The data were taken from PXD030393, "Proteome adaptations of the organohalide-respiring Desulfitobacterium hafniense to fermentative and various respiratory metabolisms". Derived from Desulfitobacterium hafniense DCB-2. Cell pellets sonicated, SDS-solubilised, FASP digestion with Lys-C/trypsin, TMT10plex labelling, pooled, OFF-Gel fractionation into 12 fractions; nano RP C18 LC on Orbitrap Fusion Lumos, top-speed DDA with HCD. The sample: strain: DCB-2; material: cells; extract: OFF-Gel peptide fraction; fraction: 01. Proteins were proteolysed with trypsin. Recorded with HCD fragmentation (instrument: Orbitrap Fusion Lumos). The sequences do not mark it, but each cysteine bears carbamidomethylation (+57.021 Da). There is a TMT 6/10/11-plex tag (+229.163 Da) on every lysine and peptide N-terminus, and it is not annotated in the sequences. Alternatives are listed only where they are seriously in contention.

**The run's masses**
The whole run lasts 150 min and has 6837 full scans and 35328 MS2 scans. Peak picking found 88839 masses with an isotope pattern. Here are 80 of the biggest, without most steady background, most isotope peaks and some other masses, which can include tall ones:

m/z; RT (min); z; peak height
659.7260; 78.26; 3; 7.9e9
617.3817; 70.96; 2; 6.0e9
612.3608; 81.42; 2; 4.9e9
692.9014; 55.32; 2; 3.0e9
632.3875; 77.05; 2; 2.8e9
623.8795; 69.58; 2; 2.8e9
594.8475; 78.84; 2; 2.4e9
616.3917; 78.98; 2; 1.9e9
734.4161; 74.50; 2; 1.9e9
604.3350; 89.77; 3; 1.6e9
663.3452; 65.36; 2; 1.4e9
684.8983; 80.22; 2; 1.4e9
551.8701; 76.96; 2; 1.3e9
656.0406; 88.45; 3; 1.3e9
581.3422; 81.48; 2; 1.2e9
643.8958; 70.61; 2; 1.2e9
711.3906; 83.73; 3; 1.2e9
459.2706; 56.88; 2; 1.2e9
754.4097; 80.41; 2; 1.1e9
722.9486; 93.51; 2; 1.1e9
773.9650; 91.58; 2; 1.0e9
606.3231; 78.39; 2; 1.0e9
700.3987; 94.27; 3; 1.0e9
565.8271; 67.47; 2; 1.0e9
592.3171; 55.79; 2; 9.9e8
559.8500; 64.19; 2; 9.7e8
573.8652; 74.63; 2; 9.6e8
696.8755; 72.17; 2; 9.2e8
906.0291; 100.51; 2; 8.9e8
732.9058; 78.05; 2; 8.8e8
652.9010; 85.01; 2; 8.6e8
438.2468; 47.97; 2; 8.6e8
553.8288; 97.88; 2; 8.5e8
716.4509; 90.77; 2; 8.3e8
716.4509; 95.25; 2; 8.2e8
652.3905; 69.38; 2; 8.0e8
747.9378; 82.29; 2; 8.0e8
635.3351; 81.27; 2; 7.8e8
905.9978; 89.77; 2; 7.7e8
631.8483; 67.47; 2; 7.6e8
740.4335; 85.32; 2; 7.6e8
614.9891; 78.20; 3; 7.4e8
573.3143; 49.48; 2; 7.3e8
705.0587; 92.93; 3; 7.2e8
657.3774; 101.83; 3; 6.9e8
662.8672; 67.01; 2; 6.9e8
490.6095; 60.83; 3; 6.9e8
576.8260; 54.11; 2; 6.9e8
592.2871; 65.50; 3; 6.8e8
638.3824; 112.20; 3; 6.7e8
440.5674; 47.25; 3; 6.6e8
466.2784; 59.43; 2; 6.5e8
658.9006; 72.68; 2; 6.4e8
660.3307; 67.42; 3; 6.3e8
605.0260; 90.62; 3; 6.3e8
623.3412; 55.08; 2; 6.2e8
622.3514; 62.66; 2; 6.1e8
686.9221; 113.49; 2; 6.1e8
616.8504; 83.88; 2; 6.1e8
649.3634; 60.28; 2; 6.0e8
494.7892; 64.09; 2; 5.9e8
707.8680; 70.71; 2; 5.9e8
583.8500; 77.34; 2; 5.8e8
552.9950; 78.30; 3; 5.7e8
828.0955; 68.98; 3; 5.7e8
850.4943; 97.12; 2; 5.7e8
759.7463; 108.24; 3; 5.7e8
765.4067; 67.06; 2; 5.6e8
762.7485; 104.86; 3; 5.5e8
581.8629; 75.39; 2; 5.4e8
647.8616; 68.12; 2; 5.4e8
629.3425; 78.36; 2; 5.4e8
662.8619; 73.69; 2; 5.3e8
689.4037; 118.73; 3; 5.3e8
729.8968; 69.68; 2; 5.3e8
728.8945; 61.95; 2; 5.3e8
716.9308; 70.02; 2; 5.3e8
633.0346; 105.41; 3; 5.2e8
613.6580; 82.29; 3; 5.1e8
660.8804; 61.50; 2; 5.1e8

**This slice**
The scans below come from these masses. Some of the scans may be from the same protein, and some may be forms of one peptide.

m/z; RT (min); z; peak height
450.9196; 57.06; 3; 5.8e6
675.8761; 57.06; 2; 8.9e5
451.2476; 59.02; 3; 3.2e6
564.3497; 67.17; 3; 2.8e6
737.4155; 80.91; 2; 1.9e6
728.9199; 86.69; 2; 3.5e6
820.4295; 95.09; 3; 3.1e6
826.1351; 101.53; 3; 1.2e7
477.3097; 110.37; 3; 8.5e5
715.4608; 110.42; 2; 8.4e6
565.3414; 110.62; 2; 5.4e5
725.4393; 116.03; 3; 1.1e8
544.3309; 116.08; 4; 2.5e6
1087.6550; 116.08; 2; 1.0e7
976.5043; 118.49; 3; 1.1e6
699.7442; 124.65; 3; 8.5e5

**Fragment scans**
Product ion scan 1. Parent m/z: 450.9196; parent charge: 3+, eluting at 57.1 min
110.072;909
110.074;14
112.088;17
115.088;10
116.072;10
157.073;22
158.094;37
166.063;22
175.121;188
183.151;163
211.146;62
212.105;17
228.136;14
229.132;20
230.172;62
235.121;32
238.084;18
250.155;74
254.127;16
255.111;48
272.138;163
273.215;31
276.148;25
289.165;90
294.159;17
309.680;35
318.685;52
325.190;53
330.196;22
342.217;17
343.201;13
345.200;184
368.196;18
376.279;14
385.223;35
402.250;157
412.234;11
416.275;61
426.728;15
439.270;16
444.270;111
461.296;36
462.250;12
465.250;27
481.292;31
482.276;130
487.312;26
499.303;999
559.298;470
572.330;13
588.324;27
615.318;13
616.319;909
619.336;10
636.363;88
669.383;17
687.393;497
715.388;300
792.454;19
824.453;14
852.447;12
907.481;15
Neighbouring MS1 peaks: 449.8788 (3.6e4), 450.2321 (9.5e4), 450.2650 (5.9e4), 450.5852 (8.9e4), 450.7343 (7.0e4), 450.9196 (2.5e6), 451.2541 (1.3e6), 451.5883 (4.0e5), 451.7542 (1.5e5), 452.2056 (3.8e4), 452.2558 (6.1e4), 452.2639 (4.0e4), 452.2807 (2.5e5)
Candidates:
#1 DVDGVHPINR - 0.99
From: Bifunctional protein FolD 2 (folD2, Q24UZ7)
Peak annotations: 175.121 (y1); 289.165 (y2); 402.250 (y3); 499.303 (y4); 250.155 (y4++); 636.363 (y5); 318.685 (y5++); 792.454 (y7); 907.481 (y8); 345.200 (b1); 444.270 (b2); 559.298 (b3); 616.319 (b4); 715.388 (b5); 852.447 (b6); 426.728 (b6++); 158.094 (y1-NH3); 272.138 (y2-NH3); 385.223 (y3-NH3); 481.292 (y4-H2O); 482.276 (y4-NH3); 619.336 (y5-NH3); 416.275 (a2); 588.324 (a4); 687.393 (a5); 824.453 (a6); 183.151 (internal-PI-CO); 211.146 (internal-PI); 228.136 (internal-IN); 235.121 (internal-HP); 294.159 (internal-GVH); 325.190 (internal-PIN); 462.250 (internal-HPIN); 110.072 (immonium H); 112.088 (immonium R-NH3); 230.172 (cleaved tag)

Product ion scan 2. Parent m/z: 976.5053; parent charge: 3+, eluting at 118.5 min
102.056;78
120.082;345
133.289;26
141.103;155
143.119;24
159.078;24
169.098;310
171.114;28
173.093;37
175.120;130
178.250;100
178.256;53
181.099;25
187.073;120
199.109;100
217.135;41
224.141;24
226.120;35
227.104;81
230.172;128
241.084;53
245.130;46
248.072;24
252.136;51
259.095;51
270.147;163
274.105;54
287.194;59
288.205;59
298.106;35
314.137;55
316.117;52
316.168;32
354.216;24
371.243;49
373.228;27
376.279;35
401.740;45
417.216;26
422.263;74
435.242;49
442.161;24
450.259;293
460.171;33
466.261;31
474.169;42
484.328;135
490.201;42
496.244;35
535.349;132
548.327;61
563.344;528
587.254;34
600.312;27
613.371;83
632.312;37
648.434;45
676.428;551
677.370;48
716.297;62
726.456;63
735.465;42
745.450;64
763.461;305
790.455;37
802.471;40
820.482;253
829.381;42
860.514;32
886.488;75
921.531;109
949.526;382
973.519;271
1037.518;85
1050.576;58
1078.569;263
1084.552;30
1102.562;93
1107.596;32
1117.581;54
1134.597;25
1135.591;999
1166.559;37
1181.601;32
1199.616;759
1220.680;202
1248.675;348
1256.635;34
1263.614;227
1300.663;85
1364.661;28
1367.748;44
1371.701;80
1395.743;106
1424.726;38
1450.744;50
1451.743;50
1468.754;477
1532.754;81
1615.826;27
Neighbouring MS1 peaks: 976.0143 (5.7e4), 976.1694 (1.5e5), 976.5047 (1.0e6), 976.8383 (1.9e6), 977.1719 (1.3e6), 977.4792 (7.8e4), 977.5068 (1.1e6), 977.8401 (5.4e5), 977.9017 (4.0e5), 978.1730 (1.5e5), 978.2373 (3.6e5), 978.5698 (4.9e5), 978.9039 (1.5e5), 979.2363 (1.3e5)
Candidates:
#1 GYILSGEEGLFPATPESCIEIM(+15.99)LR - 0.99
From: Bifunctional protein FolD 2 (folD2, Q24UZ7)
Peak annotations: 175.120 (y1); 288.205 (y2); 435.242 (y3); 548.327 (y4); 677.370 (y5); 790.455 (y6); 1037.518 (y8); 1166.559 (y9); 1263.614 (y10); 632.312 (y10++); 1364.661 (y11); 1532.754 (y13); 287.194 (b1); 450.259 (b2); 563.344 (b3); 676.428 (b4); 763.461 (b5); 820.482 (b6); 949.526 (b7); 1078.569 (b8); 1135.591 (b9); 1248.675 (b10); 1395.743 (b11); 371.243 (y3-CH4SO); 484.328 (y4-CH4SO); 613.371 (y5-CH4SO); 726.456 (y6-CH4SO); 886.488 (y7-CH4SO); 973.519 (y8-CH4SO); 1102.562 (y9-CH4SO); 1199.616 (y10-CH4SO); 600.312 (y10-CH4SO++); 1300.663 (y11-CH4SO); 1371.701 (y12-CH4SO); 1468.754 (y13-CH4SO); 1615.826 (y14-CH4SO); 745.450 (b5-H2O); 802.471 (b6-H2O); 1117.581 (b9-H2O); 422.263 (a2); 535.349 (a3); 648.434 (a4); 735.465 (a5); 921.531 (a7); 1050.576 (a8); 1107.596 (a9); 1220.680 (a10); 1367.748 (a11); 141.103 (internal-PA-CO); 143.119 (internal-GL-CO); 159.078 (internal-GE-CO); 169.098 (internal-PA); 171.114 (internal-GL); 173.093 (internal-AT); 181.099 (internal-TP-H2O); 187.073 (internal-GE); 199.109 (internal-TP); 217.135 (internal-FP-CO); 227.104 (internal-PE); 241.084 (internal-EE-H2O); 245.130 (internal-FP); 248.072 (internal-SC); 252.136 (internal-PAT-H2O); 259.095 (internal-EE); 270.147 (internal-PAT); 274.105 (internal-SGE); 298.106 (internal-GEE-H2O); 314.137 (internal-PES); 316.117 (internal-GEE); 316.168 (internal-FPA); 417.216 (internal-FPAT); 474.169 (internal-PESC); 490.201 (internal-ESCI); 496.244 (internal-PATPE); 587.254 (internal-PESCI); 716.297 (internal-PESCIE); 102.056 (immonium E); 120.082 (immonium F); 230.172 (cleaved tag)

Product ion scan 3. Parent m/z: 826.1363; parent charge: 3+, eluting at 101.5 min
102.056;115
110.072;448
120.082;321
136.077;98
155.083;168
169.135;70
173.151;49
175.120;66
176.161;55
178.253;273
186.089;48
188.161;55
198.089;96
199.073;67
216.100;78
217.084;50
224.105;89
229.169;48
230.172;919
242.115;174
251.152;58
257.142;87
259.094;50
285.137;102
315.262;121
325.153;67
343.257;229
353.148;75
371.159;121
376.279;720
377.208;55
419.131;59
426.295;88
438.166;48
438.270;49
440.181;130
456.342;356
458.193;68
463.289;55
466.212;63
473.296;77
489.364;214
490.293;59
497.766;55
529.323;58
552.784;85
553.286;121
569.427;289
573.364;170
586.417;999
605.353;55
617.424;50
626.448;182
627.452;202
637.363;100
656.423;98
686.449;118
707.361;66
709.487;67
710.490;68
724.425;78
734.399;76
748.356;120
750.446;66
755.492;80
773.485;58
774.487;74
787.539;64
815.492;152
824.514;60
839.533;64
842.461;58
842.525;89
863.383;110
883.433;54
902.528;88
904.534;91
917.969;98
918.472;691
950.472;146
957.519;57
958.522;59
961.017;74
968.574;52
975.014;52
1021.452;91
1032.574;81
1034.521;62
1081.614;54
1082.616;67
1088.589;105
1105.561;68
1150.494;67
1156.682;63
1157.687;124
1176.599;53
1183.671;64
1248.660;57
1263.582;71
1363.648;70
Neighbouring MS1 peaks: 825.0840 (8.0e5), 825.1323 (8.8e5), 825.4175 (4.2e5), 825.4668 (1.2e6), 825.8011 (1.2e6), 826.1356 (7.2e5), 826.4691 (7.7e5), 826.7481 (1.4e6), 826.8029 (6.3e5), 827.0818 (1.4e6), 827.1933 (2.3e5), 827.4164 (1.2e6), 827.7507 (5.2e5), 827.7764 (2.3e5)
Candidates:
#1 ILAEVSVEM(+15.99)SQGEIQQIK - 0.90
From: Polyprenyl synthetase (Dhaf_3361, B8G2M9)
Peak annotations: 376.279 (y1); 489.364 (y2); 617.424 (y3); 343.257 (b1); 456.342 (b2); 656.423 (b4); 755.492 (b5); 842.525 (b6); 824.514 (b6-H2O); 315.262 (a1); 102.056 (immonium E); 230.172 (cleaved tag)
Looks chimeric with: ILIGM(+15.99)EENTAPGSESIPLK, 3+, precursor 825.13. Ions: 569.427 (b3); 586.417 (y3); 626.448 (b4); 773.485 (b5); 902.528 (b6); 1156.682 (y9)

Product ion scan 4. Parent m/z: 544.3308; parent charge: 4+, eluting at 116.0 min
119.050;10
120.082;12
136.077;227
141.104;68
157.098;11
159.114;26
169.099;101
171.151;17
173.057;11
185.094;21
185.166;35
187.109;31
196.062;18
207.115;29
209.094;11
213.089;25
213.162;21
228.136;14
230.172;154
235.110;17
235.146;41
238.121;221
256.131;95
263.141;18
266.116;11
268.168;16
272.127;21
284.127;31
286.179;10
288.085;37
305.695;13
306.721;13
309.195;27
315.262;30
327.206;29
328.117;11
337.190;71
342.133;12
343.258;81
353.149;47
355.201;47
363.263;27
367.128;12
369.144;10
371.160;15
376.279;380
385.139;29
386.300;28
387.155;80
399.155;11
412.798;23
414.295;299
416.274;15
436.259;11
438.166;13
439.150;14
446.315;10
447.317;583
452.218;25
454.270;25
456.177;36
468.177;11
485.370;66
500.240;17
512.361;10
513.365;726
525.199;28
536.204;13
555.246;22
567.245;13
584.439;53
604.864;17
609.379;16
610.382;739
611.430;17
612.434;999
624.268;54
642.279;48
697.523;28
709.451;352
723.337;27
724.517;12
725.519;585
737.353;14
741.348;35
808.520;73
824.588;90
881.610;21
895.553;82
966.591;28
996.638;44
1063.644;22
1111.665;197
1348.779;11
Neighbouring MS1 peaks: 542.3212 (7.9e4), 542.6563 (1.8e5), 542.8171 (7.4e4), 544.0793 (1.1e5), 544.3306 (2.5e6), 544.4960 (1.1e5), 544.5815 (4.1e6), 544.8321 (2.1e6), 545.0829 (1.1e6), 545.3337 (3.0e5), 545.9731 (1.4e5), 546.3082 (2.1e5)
Candidates:
#1 LAVVLVGDDPASVVYAK - 0.99
From: Bifunctional protein FolD 2 (folD2, Q24UZ7)
Peak annotations: 376.279 (y1); 447.317 (y2); 610.382 (y3); 305.695 (y3++); 709.451 (y4); 808.520 (y5); 895.553 (y6); 966.591 (y7); 1063.644 (y8); 343.258 (b1); 414.295 (b2); 513.365 (b3); 612.434 (b4); 725.519 (b5); 824.588 (b6); 881.610 (b7); 996.638 (b8); 1111.665 (b9); 1348.779 (b12-H2O); 315.262 (a1); 386.300 (a2); 485.370 (a3); 584.439 (a4); 697.523 (a5); 141.104 (internal-PA-CO); 157.098 (internal-VG); 159.114 (internal-SV-CO); 169.099 (internal-PA); 173.057 (internal-GD); 185.094 (internal-DP-CO); 185.166 (internal-VL-CO); 187.109 (internal-SV); 207.115 (internal-YA-CO); 213.089 (internal-DP); 213.162 (internal-VL); 235.110 (internal-YA); 235.146 (internal-VY-CO); 238.121 (internal-PAS-H2O); 256.131 (internal-PAS); 263.141 (internal-VY); 268.168 (internal-SVV-H2O); 272.127 (internal-VGD); 284.127 (internal-DPA); 286.179 (internal-SVV); 288.085 (internal-GDD); 328.117 (internal-DDP); 355.201 (internal-PASV); 371.160 (internal-DPAS); 385.139 (internal-GDDP); 387.155 (internal-VGDD); 399.155 (internal-DDPA); 454.270 (internal-PASVV); 136.077 (immonium Y); 230.172 (cleaved tag)

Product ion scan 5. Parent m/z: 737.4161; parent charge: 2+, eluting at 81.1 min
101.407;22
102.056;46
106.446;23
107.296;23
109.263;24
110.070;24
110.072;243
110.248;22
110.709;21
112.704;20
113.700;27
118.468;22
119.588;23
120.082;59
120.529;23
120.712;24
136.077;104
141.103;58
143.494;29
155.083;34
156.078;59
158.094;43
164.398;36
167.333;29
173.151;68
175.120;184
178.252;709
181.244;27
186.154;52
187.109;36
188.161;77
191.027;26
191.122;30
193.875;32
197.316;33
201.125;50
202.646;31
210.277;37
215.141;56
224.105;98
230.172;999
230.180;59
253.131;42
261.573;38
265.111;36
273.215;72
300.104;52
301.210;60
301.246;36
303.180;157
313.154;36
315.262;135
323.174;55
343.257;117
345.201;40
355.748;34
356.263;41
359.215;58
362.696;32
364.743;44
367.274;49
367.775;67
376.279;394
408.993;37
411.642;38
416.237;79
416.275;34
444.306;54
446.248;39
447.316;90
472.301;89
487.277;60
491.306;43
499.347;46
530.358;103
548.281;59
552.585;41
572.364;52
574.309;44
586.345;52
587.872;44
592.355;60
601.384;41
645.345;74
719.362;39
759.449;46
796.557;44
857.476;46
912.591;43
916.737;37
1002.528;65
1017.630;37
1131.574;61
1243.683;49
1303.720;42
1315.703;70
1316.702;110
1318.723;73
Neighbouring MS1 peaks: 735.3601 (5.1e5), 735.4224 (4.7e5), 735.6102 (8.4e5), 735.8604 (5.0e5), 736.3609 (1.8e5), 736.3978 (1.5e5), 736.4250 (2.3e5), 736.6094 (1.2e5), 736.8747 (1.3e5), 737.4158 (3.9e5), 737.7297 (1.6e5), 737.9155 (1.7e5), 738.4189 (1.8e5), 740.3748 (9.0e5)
Candidates:
#1 IEVTSPLSDQR - 0.45
From: DEAD/H associated domain protein (Dhaf_1574, B8FP99), if the peptide is right
Peak annotations: 175.120 (y1); 303.180 (y2); 1002.528 (y9); 1131.574 (y10); 343.257 (b1); 472.301 (b2); 759.449 (b5); 158.094 (y1-NH3); 315.262 (a1); 444.306 (a2); 102.056 (immonium E); 230.172 (cleaved tag)

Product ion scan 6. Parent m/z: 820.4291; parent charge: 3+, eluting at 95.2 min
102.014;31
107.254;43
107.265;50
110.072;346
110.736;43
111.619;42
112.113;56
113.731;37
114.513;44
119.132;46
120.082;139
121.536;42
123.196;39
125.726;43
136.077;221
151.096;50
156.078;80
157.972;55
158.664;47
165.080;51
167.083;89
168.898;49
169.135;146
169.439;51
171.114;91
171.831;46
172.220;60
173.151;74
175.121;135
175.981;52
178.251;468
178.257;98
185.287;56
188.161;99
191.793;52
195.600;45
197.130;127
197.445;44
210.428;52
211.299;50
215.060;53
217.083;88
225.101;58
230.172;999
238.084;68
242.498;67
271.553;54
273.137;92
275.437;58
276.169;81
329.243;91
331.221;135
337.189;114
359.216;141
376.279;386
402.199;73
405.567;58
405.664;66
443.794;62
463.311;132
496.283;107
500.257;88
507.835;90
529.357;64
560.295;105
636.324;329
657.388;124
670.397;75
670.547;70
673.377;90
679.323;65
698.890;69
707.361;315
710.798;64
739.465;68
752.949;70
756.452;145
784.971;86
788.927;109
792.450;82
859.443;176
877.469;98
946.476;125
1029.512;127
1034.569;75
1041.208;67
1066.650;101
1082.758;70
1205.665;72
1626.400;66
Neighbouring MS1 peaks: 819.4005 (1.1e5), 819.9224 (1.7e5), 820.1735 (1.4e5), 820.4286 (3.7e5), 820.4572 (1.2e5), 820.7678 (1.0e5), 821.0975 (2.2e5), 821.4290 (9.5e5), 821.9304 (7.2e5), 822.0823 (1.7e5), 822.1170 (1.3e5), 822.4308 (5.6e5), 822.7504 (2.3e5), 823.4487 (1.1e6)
Candidates:
#1 DSGAIADSM(+15.99)HYVDLYISK - 0.90
From: Polyprenyl synthetase (Dhaf_3361, B8G2M9)
Peak annotations: 376.279 (y1); 463.311 (y2); 739.465 (y4); 1066.650 (y7); 560.295 (b4); 673.377 (b5); 859.443 (b7); 946.476 (b8); 1029.512 (b9-CH4SO); 110.072 (immonium H); 136.077 (immonium Y); 230.172 (cleaved tag)

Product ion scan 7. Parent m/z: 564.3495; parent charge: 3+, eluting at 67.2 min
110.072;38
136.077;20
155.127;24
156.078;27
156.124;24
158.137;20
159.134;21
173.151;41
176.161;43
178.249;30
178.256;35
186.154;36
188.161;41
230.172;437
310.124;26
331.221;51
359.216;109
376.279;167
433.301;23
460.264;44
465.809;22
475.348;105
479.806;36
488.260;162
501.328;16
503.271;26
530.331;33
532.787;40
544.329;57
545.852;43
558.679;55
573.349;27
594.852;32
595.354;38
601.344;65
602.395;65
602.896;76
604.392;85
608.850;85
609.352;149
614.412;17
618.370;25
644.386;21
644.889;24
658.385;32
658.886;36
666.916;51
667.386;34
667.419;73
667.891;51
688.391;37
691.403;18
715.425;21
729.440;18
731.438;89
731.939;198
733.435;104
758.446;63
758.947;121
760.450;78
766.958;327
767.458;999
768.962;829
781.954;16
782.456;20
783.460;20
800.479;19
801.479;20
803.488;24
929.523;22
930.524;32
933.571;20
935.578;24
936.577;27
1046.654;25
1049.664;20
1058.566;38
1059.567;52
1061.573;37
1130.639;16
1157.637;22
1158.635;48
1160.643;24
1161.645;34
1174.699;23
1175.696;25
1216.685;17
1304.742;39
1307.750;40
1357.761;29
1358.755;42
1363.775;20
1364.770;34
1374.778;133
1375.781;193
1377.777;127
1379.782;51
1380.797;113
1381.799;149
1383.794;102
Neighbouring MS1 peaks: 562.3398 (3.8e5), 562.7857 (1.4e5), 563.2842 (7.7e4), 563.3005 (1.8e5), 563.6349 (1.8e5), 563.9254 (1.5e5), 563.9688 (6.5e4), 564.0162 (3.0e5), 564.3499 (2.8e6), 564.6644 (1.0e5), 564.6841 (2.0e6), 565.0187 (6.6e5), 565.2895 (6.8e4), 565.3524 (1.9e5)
Candidates:
#1 EEIKEEVK - 0.99
From: Bifunctional protein FolD 2 (folD2, Q24UZ7)
Peak annotations: 376.279 (y1); 475.348 (y2); 604.392 (y3); 733.435 (y4); 545.852 (y5++); 602.395 (y6++); 666.916 (y7++); 359.216 (b1); 488.260 (b2); 601.344 (b3); 479.806 (b4++); 544.329 (b5++); 1216.685 (b6); 608.850 (b6++); 658.385 (b7++); 715.425 (y4-H2O); 331.221 (a1); 460.264 (a2); 573.349 (a3); 558.679 (precursor-NH3+++); 230.172 (cleaved tag); 602.896 (y6++ 13C); 658.886 (b7++ 13C); 667.419 (y7++ 13C)

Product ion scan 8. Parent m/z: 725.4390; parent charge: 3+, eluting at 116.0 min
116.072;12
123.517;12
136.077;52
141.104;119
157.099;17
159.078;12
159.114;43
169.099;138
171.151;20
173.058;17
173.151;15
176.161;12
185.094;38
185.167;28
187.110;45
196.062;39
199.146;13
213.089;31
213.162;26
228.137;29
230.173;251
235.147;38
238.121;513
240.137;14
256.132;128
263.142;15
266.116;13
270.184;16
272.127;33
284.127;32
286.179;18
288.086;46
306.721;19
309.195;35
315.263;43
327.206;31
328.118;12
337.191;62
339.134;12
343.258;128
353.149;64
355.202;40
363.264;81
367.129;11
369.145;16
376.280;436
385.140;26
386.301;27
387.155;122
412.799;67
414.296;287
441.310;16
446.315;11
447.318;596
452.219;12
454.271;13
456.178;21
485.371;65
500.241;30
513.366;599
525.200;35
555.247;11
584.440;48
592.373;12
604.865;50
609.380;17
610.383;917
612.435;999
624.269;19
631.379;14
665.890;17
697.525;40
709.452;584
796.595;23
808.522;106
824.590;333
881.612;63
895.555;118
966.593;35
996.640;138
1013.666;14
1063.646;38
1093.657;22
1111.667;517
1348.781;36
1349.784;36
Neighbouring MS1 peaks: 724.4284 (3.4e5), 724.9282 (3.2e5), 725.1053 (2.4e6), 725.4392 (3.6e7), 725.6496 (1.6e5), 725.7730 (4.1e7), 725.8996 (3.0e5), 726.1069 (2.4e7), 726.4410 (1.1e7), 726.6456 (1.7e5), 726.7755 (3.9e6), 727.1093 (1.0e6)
The same neutral mass as scan 4, in a different charge state and at about the same time. Shared peaks include scan 4's y1, y2, y3, y4, y5, y6, y7 and y8.
Candidates:
#1 LAVVLVGDDPASVVYAK - 0.99
From: Bifunctional protein FolD 2 (folD2, Q24UZ7)
Peak annotations: 376.280 (y1); 447.318 (y2); 610.383 (y3); 709.452 (y4); 808.522 (y5); 895.555 (y6); 966.593 (y7); 1063.646 (y8); 343.258 (b1); 414.296 (b2); 513.366 (b3); 612.435 (b4); 824.590 (b6); 881.612 (b7); 996.640 (b8); 1111.667 (b9); 592.373 (y3-H2O); 1093.657 (b9-H2O); 1348.781 (b12-H2O); 315.263 (a1); 386.301 (a2); 485.371 (a3); 584.440 (a4); 796.595 (a6); 141.104 (internal-PA-CO); 157.099 (internal-VG); 159.078 (internal-AS); 159.114 (internal-SV-CO); 169.099 (internal-PA); 171.151 (internal-VV-CO); 173.058 (internal-GD); 185.094 (internal-DP-CO); 185.167 (internal-VL-CO); 187.110 (internal-SV); 199.146 (internal-VV); 213.089 (internal-DP); 213.162 (internal-VL); 235.147 (internal-VY-CO); 238.121 (internal-PAS-H2O); 256.132 (internal-PAS); 263.142 (internal-VY); 270.184 (internal-AVV); 272.127 (internal-VGD); 284.127 (internal-DPA); 286.179 (internal-SVV); 288.086 (internal-GDD); 328.118 (internal-DDP); 355.202 (internal-PASV); 385.140 (internal-GDDP); 387.155 (internal-VGDD); 454.271 (internal-PASVV); 136.077 (immonium Y); 230.173 (cleaved tag); 1349.784 (b12-H2O 13C)

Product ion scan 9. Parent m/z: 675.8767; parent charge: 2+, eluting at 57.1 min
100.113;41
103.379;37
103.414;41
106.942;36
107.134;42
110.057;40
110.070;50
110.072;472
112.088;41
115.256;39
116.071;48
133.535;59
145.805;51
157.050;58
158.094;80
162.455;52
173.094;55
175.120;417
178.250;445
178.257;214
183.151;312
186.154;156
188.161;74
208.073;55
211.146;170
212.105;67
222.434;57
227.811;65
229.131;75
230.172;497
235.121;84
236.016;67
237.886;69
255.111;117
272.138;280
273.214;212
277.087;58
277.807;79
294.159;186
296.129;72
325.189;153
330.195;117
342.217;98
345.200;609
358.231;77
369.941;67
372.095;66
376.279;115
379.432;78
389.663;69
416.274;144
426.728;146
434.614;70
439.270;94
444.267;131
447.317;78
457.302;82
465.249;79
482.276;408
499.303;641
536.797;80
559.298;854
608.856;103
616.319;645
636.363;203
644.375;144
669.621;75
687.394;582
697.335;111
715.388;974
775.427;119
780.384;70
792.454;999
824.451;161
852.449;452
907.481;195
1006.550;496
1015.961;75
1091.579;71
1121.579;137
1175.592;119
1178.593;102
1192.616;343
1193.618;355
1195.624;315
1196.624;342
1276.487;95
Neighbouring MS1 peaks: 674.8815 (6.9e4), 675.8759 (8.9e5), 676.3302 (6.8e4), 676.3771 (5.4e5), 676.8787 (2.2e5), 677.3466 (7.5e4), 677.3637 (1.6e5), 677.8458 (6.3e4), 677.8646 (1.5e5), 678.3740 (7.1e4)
Same neutral mass as scan 1, in a different charge state and at about the same time. The peaks in common include scan 1's b5, b6, b6++, y1, y4, y5, y7 and y8.
Candidates:
#1 DVDGVHPINR - 0.99
From: Bifunctional protein FolD 2 (folD2, Q24UZ7)
Peak annotations: 175.120 (y1); 499.303 (y4); 636.363 (y5); 792.454 (y7); 907.481 (y8); 1006.550 (y9); 345.200 (b1); 444.267 (b2); 559.298 (b3); 616.319 (b4); 715.388 (b5); 852.449 (b6); 426.728 (b6++); 158.094 (y1-NH3); 272.138 (y2-NH3); 482.276 (y4-NH3); 775.427 (y7-NH3); 416.274 (a2); 687.394 (a5); 824.451 (a6); 183.151 (internal-PI-CO); 211.146 (internal-PI); 235.121 (internal-HP); 294.159 (internal-GVH); 325.189 (internal-PIN); 110.072 (immonium H); 112.088 (immonium R-NH3); 230.172 (cleaved tag)

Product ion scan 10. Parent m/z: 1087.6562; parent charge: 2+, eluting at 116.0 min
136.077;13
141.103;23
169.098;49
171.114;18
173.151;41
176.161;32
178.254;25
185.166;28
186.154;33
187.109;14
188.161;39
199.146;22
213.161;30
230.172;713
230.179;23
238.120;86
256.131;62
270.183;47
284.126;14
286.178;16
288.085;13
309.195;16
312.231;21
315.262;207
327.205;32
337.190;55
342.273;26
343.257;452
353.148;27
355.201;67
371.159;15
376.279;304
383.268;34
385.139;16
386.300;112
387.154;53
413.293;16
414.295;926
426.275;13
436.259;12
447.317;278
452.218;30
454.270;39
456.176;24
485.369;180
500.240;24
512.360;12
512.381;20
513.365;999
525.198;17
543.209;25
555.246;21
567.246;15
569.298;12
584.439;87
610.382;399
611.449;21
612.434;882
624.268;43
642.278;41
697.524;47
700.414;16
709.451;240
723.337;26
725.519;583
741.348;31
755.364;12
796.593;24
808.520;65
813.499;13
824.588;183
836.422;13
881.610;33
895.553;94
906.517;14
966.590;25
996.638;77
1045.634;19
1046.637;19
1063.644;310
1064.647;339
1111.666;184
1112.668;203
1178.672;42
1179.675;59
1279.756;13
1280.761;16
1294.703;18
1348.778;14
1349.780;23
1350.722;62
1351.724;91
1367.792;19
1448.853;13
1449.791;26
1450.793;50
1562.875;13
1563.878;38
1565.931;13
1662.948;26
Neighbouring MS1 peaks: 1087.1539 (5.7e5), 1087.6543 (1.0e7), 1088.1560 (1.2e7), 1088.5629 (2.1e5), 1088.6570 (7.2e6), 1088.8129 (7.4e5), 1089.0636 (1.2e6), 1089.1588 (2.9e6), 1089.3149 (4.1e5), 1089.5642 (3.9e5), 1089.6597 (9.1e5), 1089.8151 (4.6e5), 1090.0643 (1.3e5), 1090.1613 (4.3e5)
The same neutral mass as scan 8, in a different charge state and at about the same time. Recurring here: that scan's y1, y2, y3, y4, y5, y6, y7 and y8.
Candidates:
#1 LAVVLVGDDPASVVYAK - 0.99
From: Bifunctional protein FolD 2 (folD2, Q24UZ7)
Peak annotations: 376.279 (y1); 447.317 (y2); 610.382 (y3); 709.451 (y4); 808.520 (y5); 895.553 (y6); 966.590 (y7); 1063.644 (y8); 1178.672 (y9); 1350.722 (y11); 1449.791 (y12); 1562.875 (y13); 343.257 (b1); 414.295 (b2); 513.365 (b3); 612.434 (b4); 725.519 (b5); 824.588 (b6); 881.610 (b7); 996.638 (b8); 1111.666 (b9); 1279.756 (b11); 1045.634 (y8-H2O); 1348.778 (b12-H2O); 315.262 (a1); 386.300 (a2); 485.369 (a3); 584.439 (a4); 697.524 (a5); 796.593 (a6); 141.103 (internal-PA-CO); 169.098 (internal-PA); 171.114 (internal-AV); 185.166 (internal-VL-CO); 187.109 (internal-SV); 199.146 (internal-VV); 213.161 (internal-VL); 238.120 (internal-PAS-H2O); 256.131 (internal-PAS); 270.183 (internal-AVV); 284.126 (internal-DPA); 286.178 (internal-SVV); 288.085 (internal-GDD); 312.231 (internal-VVL); 355.201 (internal-PASV); 371.159 (internal-DPAS); 383.268 (internal-AVVL); 385.139 (internal-GDDP); 387.154 (internal-VGDD); 454.270 (internal-PASVV); 136.077 (immonium Y); 230.172 (cleaved tag); 1046.637 (y8-H2O 13C); 1064.647 (y8 13C); 1112.668 (b9 13C); 1179.675 (y9 13C); 1280.761 (b11 13C); 1349.780 (b12-H2O 13C); 1351.724 (y11 13C)

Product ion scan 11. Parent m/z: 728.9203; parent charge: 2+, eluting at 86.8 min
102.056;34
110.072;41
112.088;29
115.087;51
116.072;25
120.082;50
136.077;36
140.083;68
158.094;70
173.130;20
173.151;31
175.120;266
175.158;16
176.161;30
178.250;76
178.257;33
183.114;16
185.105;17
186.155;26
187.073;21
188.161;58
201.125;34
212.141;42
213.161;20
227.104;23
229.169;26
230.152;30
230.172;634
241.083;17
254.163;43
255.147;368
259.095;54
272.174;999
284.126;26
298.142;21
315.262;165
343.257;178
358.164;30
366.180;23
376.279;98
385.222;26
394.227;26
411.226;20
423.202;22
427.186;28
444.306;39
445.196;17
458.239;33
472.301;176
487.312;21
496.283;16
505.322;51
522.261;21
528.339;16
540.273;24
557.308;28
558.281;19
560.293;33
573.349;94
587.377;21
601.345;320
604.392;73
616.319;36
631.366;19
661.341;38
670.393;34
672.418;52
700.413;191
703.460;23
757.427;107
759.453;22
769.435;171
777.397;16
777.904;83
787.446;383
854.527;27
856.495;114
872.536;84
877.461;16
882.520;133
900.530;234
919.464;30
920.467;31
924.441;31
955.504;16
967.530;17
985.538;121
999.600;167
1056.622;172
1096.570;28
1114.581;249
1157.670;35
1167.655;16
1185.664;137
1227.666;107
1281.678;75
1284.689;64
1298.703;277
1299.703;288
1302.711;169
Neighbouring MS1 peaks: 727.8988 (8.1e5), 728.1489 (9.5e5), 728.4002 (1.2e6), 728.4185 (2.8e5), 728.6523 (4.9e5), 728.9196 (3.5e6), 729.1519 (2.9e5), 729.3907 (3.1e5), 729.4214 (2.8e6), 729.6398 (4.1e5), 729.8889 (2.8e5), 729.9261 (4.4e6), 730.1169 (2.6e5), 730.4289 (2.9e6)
Candidates:
#1 IEEVSLVGEPR - 0.99
From: 4Fe-4S ferredoxin-type domain-containing protein (Dhaf_0829, B8FX06)
Peak annotations: 175.120 (y1); 272.174 (y2); 458.239 (y4); 557.308 (y5); 670.393 (y6); 757.427 (y7); 856.495 (y8); 985.538 (y9); 1114.581 (y10); 343.257 (b1); 472.301 (b2); 601.345 (b3); 700.413 (b4); 787.446 (b5); 900.530 (b6); 999.600 (b7); 1056.622 (b8); 1185.664 (b9); 158.094 (y1-NH3); 254.163 (y2-H2O); 255.147 (y2-NH3); 967.530 (y9-H2O); 1096.570 (y10-H2O); 769.435 (b5-H2O); 882.520 (b6-H2O); 1167.655 (b9-H2O); 315.262 (a1); 444.306 (a2); 573.349 (a3); 672.418 (a4); 759.453 (a5); 872.536 (a6); 1157.670 (a9); 173.130 (internal-SL-CO); 183.114 (internal-SL-H2O); 187.073 (internal-GE); 201.125 (internal-SL); 213.161 (internal-LV); 227.104 (internal-EP); 241.083 (internal-EE-H2O); 259.095 (internal-EE); 284.126 (internal-GEP); 358.164 (internal-EEV); 445.196 (internal-EEVS); 102.056 (immonium E); 112.088 (immonium R-NH3); 230.172 (cleaved tag)

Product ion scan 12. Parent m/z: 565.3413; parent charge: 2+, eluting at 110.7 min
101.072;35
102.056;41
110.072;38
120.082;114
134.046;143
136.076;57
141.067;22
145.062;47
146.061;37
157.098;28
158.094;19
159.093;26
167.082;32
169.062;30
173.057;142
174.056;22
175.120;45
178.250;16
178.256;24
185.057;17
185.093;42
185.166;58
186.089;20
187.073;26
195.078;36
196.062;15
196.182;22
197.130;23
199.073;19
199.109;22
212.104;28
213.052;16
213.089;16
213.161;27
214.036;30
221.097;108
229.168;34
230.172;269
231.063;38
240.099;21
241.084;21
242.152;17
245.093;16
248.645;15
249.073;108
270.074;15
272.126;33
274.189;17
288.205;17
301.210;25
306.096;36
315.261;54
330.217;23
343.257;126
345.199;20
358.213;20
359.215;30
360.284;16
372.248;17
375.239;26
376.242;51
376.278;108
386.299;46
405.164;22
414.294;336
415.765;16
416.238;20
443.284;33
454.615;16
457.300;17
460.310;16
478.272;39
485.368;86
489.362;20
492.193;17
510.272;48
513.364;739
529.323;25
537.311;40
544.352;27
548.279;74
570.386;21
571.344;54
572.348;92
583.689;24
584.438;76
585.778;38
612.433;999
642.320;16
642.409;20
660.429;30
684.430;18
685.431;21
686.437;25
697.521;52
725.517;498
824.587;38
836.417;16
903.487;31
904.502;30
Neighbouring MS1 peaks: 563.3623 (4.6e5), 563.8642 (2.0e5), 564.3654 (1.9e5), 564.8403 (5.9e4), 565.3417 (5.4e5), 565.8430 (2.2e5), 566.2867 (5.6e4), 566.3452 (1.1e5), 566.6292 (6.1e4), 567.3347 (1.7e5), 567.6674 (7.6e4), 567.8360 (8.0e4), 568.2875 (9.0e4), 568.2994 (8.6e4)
Against scan 4, the neutral mass is about 1044.63 Da lighter. The peaks in common include that scan's b1, b2, b3, b4, b5 and b6.
Candidates:
#1 LAVVLVGDD - 0.99
From: Bifunctional protein FolD 2 (folD2, Q24UZ7)
Peak annotations: 134.046 (y1); 249.073 (y2); 306.096 (y3); 405.164 (y4); 343.257 (b1); 414.294 (b2); 513.364 (b3); 612.433 (b4); 725.517 (b5); 824.587 (b6); 231.063 (y2-H2O); 315.261 (a1); 386.299 (a2); 485.368 (a3); 584.438 (a4); 697.521 (a5); 145.062 (internal-GD-CO); 157.098 (internal-VG); 173.057 (internal-GD); 185.166 (internal-VL-CO); 213.161 (internal-VL); 272.126 (internal-VGD); 230.172 (cleaved tag)

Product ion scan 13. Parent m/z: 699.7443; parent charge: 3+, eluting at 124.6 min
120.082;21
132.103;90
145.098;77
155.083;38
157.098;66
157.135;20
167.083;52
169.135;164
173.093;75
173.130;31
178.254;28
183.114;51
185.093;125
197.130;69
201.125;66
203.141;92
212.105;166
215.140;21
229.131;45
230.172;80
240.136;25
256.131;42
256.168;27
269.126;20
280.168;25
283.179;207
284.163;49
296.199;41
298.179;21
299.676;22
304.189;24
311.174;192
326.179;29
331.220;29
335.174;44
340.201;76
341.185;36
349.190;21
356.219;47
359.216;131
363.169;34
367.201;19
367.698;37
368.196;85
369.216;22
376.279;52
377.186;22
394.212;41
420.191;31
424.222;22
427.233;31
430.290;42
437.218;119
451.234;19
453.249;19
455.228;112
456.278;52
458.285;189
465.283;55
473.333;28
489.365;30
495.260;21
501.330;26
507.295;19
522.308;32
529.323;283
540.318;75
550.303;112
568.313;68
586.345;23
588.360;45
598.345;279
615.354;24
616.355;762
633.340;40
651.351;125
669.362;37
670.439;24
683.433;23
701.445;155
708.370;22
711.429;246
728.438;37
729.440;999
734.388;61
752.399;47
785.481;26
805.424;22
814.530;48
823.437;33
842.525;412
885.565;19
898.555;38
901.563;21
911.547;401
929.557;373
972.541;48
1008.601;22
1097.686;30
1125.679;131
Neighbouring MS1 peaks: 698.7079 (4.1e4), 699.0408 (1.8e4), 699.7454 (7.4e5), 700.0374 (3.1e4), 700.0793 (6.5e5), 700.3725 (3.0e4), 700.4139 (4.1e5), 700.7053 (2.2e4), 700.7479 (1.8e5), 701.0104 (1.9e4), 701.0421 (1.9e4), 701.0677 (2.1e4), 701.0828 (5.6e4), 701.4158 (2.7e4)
Candidates:
#1 EVASLISPVPGGVGSLTTAL - 0.99
From: Bifunctional protein FolD 2 (folD2, Q24UZ7)
Peak annotations: 132.103 (y1); 203.141 (y2); 304.189 (y3); 972.541 (y11); 359.216 (b1); 458.285 (b2); 529.323 (b3); 616.355 (b4); 729.440 (b5); 842.525 (b6); 929.557 (b7); 1125.679 (b9); 598.345 (b4-H2O); 711.429 (b5-H2O); 911.547 (b7-H2O); 1008.601 (b8-H2O); 331.220 (a1); 430.290 (a2); 501.330 (a3); 588.360 (a4); 701.445 (a5); 814.530 (a6); 901.563 (a7); 1097.686 (a9); 145.098 (internal-TA-CO); 155.083 (internal-PG); 157.098 (internal-GV); 167.083 (internal-SP-H2O); 169.135 (internal-PV-CO); 173.093 (internal-TA); 173.130 (internal-SL-CO); 183.114 (internal-SL-H2O); 185.093 (internal-SP); 197.130 (internal-PV); 201.125 (internal-SL); 212.105 (internal-PGG); 215.140 (internal-LT); 280.168 (internal-ISP-H2O); 284.163 (internal-SPV); 298.179 (internal-ISP); 311.174 (internal-VPGG); 368.196 (internal-PGGVG); 455.228 (internal-PGGVGS); 507.295 (internal-PVPGGV); 230.172 (cleaved tag)

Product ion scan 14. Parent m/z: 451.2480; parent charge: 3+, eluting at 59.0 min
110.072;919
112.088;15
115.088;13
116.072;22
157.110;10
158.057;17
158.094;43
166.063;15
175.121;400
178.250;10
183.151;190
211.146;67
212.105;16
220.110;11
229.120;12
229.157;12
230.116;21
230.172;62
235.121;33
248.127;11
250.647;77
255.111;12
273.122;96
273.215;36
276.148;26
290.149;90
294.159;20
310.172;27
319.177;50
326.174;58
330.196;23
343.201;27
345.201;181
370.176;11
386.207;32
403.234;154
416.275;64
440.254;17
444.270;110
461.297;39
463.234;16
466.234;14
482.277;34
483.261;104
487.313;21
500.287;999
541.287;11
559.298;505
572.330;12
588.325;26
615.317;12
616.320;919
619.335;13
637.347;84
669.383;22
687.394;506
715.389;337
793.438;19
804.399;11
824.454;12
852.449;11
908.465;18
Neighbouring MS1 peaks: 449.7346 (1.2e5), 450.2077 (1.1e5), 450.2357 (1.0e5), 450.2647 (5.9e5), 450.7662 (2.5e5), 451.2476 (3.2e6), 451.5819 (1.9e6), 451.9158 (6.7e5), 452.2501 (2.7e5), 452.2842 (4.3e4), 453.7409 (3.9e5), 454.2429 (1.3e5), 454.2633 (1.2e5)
Compared with scan 9, the neutral mass is about 0.98 Da heavier. Shared peaks include scan 9's b1, b2, b3, b4, b5, b6 and y1. Shifted by that mass: scan 9's y4 to 500.287, y5 to 637.347, y7 to 793.438, y8 to 908.465.
Candidates:
#1 DVDGVHPIN(+0.98)R - 0.99
From: Bifunctional protein FolD 2 (folD2, Q24UZ7)
Peak annotations: 175.121 (y1); 290.149 (y2); 403.234 (y3); 500.287 (y4); 250.647 (y4++); 637.347 (y5); 319.177 (y5++); 793.438 (y7); 908.465 (y8); 345.201 (b1); 444.270 (b2); 559.298 (b3); 616.320 (b4); 715.389 (b5); 852.449 (b6); 157.110 (y1-H2O); 158.094 (y1-NH3); 273.122 (y2-NH3); 386.207 (y3-NH3); 482.277 (y4-H2O); 483.261 (y4-NH3); 541.287 (b3-H2O); 416.275 (a2); 588.325 (a4); 687.394 (a5); 824.454 (a6); 183.151 (internal-PI-CO); 211.146 (internal-PI); 229.120 (internal-IN(+0.98)); 235.121 (internal-HP); 294.159 (internal-GVH); 326.174 (internal-PIN(+0.98)); 463.234 (internal-HPIN(+0.98)); 110.072 (immonium H); 112.088 (immonium R-NH3); 230.172 (cleaved tag)

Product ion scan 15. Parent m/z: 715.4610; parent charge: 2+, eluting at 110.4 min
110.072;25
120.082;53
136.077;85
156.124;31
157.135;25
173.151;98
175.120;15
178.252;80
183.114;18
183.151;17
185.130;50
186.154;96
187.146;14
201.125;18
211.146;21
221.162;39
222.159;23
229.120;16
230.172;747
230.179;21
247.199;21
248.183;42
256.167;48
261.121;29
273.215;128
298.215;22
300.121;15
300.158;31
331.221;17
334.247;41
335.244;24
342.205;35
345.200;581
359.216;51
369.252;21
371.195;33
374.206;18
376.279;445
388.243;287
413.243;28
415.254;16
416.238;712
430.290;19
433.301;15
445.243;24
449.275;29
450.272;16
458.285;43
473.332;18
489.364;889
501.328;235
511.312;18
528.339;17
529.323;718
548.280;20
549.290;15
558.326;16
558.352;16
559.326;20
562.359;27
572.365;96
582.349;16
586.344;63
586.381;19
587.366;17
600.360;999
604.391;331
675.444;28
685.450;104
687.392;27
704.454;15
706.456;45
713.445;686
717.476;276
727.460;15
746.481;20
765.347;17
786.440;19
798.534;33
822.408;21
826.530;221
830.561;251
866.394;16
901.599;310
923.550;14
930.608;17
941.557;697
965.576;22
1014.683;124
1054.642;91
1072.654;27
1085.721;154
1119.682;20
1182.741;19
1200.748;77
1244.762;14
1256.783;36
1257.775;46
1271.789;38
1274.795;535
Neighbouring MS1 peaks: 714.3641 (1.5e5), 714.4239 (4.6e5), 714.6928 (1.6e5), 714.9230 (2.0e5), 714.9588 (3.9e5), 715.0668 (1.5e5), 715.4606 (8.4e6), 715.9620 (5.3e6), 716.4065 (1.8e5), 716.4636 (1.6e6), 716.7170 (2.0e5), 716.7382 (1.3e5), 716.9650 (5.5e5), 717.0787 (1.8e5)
Candidates:
#1 DALALIDLK - 0.99
From: Uncharacterized protein (Dhaf_4420, B8FVM3)
Peak annotations: 376.279 (y1); 489.364 (y2); 604.391 (y3); 717.476 (y4); 830.561 (y5); 901.599 (y6); 1014.683 (y7); 1085.721 (y8); 345.200 (b1); 416.238 (b2); 529.323 (b3); 600.360 (b4); 713.445 (b5); 826.530 (b6); 941.557 (b7); 1054.642 (b8); 586.381 (y3-H2O); 587.366 (y3-NH3); 511.312 (b3-H2O); 582.349 (b4-H2O); 923.550 (b7-H2O); 388.243 (a2); 501.328 (a3); 572.365 (a4); 685.450 (a5); 798.534 (a6); 706.456 (precursor-H2O++); 157.135 (internal-AL-CO); 185.130 (internal-AL); 201.125 (internal-ID-CO); 229.120 (internal-ID); 256.167 (internal-ALA); 298.215 (internal-LAL); 342.205 (internal-LID); 369.252 (internal-ALAL); 413.243 (internal-ALID); 230.172 (cleaved tag)

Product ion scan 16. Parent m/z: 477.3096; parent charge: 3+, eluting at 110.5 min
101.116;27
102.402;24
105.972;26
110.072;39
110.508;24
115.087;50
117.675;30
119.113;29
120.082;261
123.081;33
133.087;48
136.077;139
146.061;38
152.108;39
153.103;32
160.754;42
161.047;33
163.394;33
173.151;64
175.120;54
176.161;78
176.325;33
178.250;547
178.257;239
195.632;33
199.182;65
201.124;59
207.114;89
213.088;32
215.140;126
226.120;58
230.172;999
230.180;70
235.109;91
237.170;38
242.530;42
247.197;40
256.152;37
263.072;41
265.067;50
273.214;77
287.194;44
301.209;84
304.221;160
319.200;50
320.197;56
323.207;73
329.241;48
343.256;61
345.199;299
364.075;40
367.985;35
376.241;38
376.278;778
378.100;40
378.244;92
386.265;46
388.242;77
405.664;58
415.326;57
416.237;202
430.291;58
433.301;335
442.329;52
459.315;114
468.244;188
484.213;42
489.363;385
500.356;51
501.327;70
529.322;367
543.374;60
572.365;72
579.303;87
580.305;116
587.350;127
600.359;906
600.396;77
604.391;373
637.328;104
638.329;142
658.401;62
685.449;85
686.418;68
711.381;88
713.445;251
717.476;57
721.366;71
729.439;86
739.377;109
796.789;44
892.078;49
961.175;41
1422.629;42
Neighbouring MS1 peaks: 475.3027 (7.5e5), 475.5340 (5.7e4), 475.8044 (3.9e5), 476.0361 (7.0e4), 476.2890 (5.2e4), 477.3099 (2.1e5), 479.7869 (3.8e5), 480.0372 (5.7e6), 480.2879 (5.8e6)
The same neutral mass as scan 15, in a different charge state and at about the same time. The peaks in common include scan 15's b2, b3, b4, b5, y1, y2, y3 and y4.
Candidates:
#1 DALALIDLK - 0.99
From: Uncharacterized protein (Dhaf_4420, B8FVM3)
Peak annotations: 376.278 (y1); 489.363 (y2); 604.391 (y3); 717.476 (y4); 345.199 (b1); 416.237 (b2); 529.322 (b3); 600.359 (b4); 713.445 (b5); 388.242 (a2); 501.327 (a3); 572.365 (a4); 685.449 (a5); 230.172 (cleaved tag)

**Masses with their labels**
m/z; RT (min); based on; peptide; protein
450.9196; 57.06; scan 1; DVDGVHPINR; folD2
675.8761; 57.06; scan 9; DVDGVHPINR; folD2
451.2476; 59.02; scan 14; DVDGVHPIN(+0.98)R; folD2
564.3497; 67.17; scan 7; EEIKEEVK; folD2
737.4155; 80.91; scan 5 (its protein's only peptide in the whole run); IEVTSPLSDQR (only a guess); DEAD/H associated domain protein (B8FP99), if the peptide is right (rests on one peptide)
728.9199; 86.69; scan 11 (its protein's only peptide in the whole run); IEEVSLVGEPR; 4Fe-4S ferredoxin-type domain-containing protein (B8FX06) (rests on one peptide)
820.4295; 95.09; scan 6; DSGAIADSM(+15.99)HYVDLYISK; Polyprenyl synthetase (B8G2M9)
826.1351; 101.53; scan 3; ILAEVSVEM(+15.99)SQGEIQQIK; Polyprenyl synthetase (B8G2M9)
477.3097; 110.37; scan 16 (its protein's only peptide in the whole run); DALALIDLK; Uncharacterized protein (B8FVM3) (rests on one peptide)
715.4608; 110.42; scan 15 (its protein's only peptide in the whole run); DALALIDLK; Uncharacterized protein (B8FVM3) (rests on one peptide)
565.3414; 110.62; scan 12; LAVVLVGDD; folD2
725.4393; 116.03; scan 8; LAVVLVGDDPASVVYAK; folD2
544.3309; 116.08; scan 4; LAVVLVGDDPASVVYAK; folD2
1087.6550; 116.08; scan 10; LAVVLVGDDPASVVYAK; folD2
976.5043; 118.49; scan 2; GYILSGEEGLFPATPESCIEIM(+15.99)LR; folD2
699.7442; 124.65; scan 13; EVASLISPVPGGVGSLTTAL; folD2

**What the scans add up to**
- Scans 1, 2, 4, 7, 8, 9, 10, 12, 13 and 14: 6 peptides of Bifunctional protein FolD 2 (folD2, Q24UZ7). These scans cover residues 16-23, 34-50, 117-150 and 248-267 of its 284 residues.
- Scans 3 and 6: 2 peptides of Polyprenyl synthetase (Dhaf_3361, B8G2M9). These scans cover residues 134-151 and 276-293 of its 322 residues.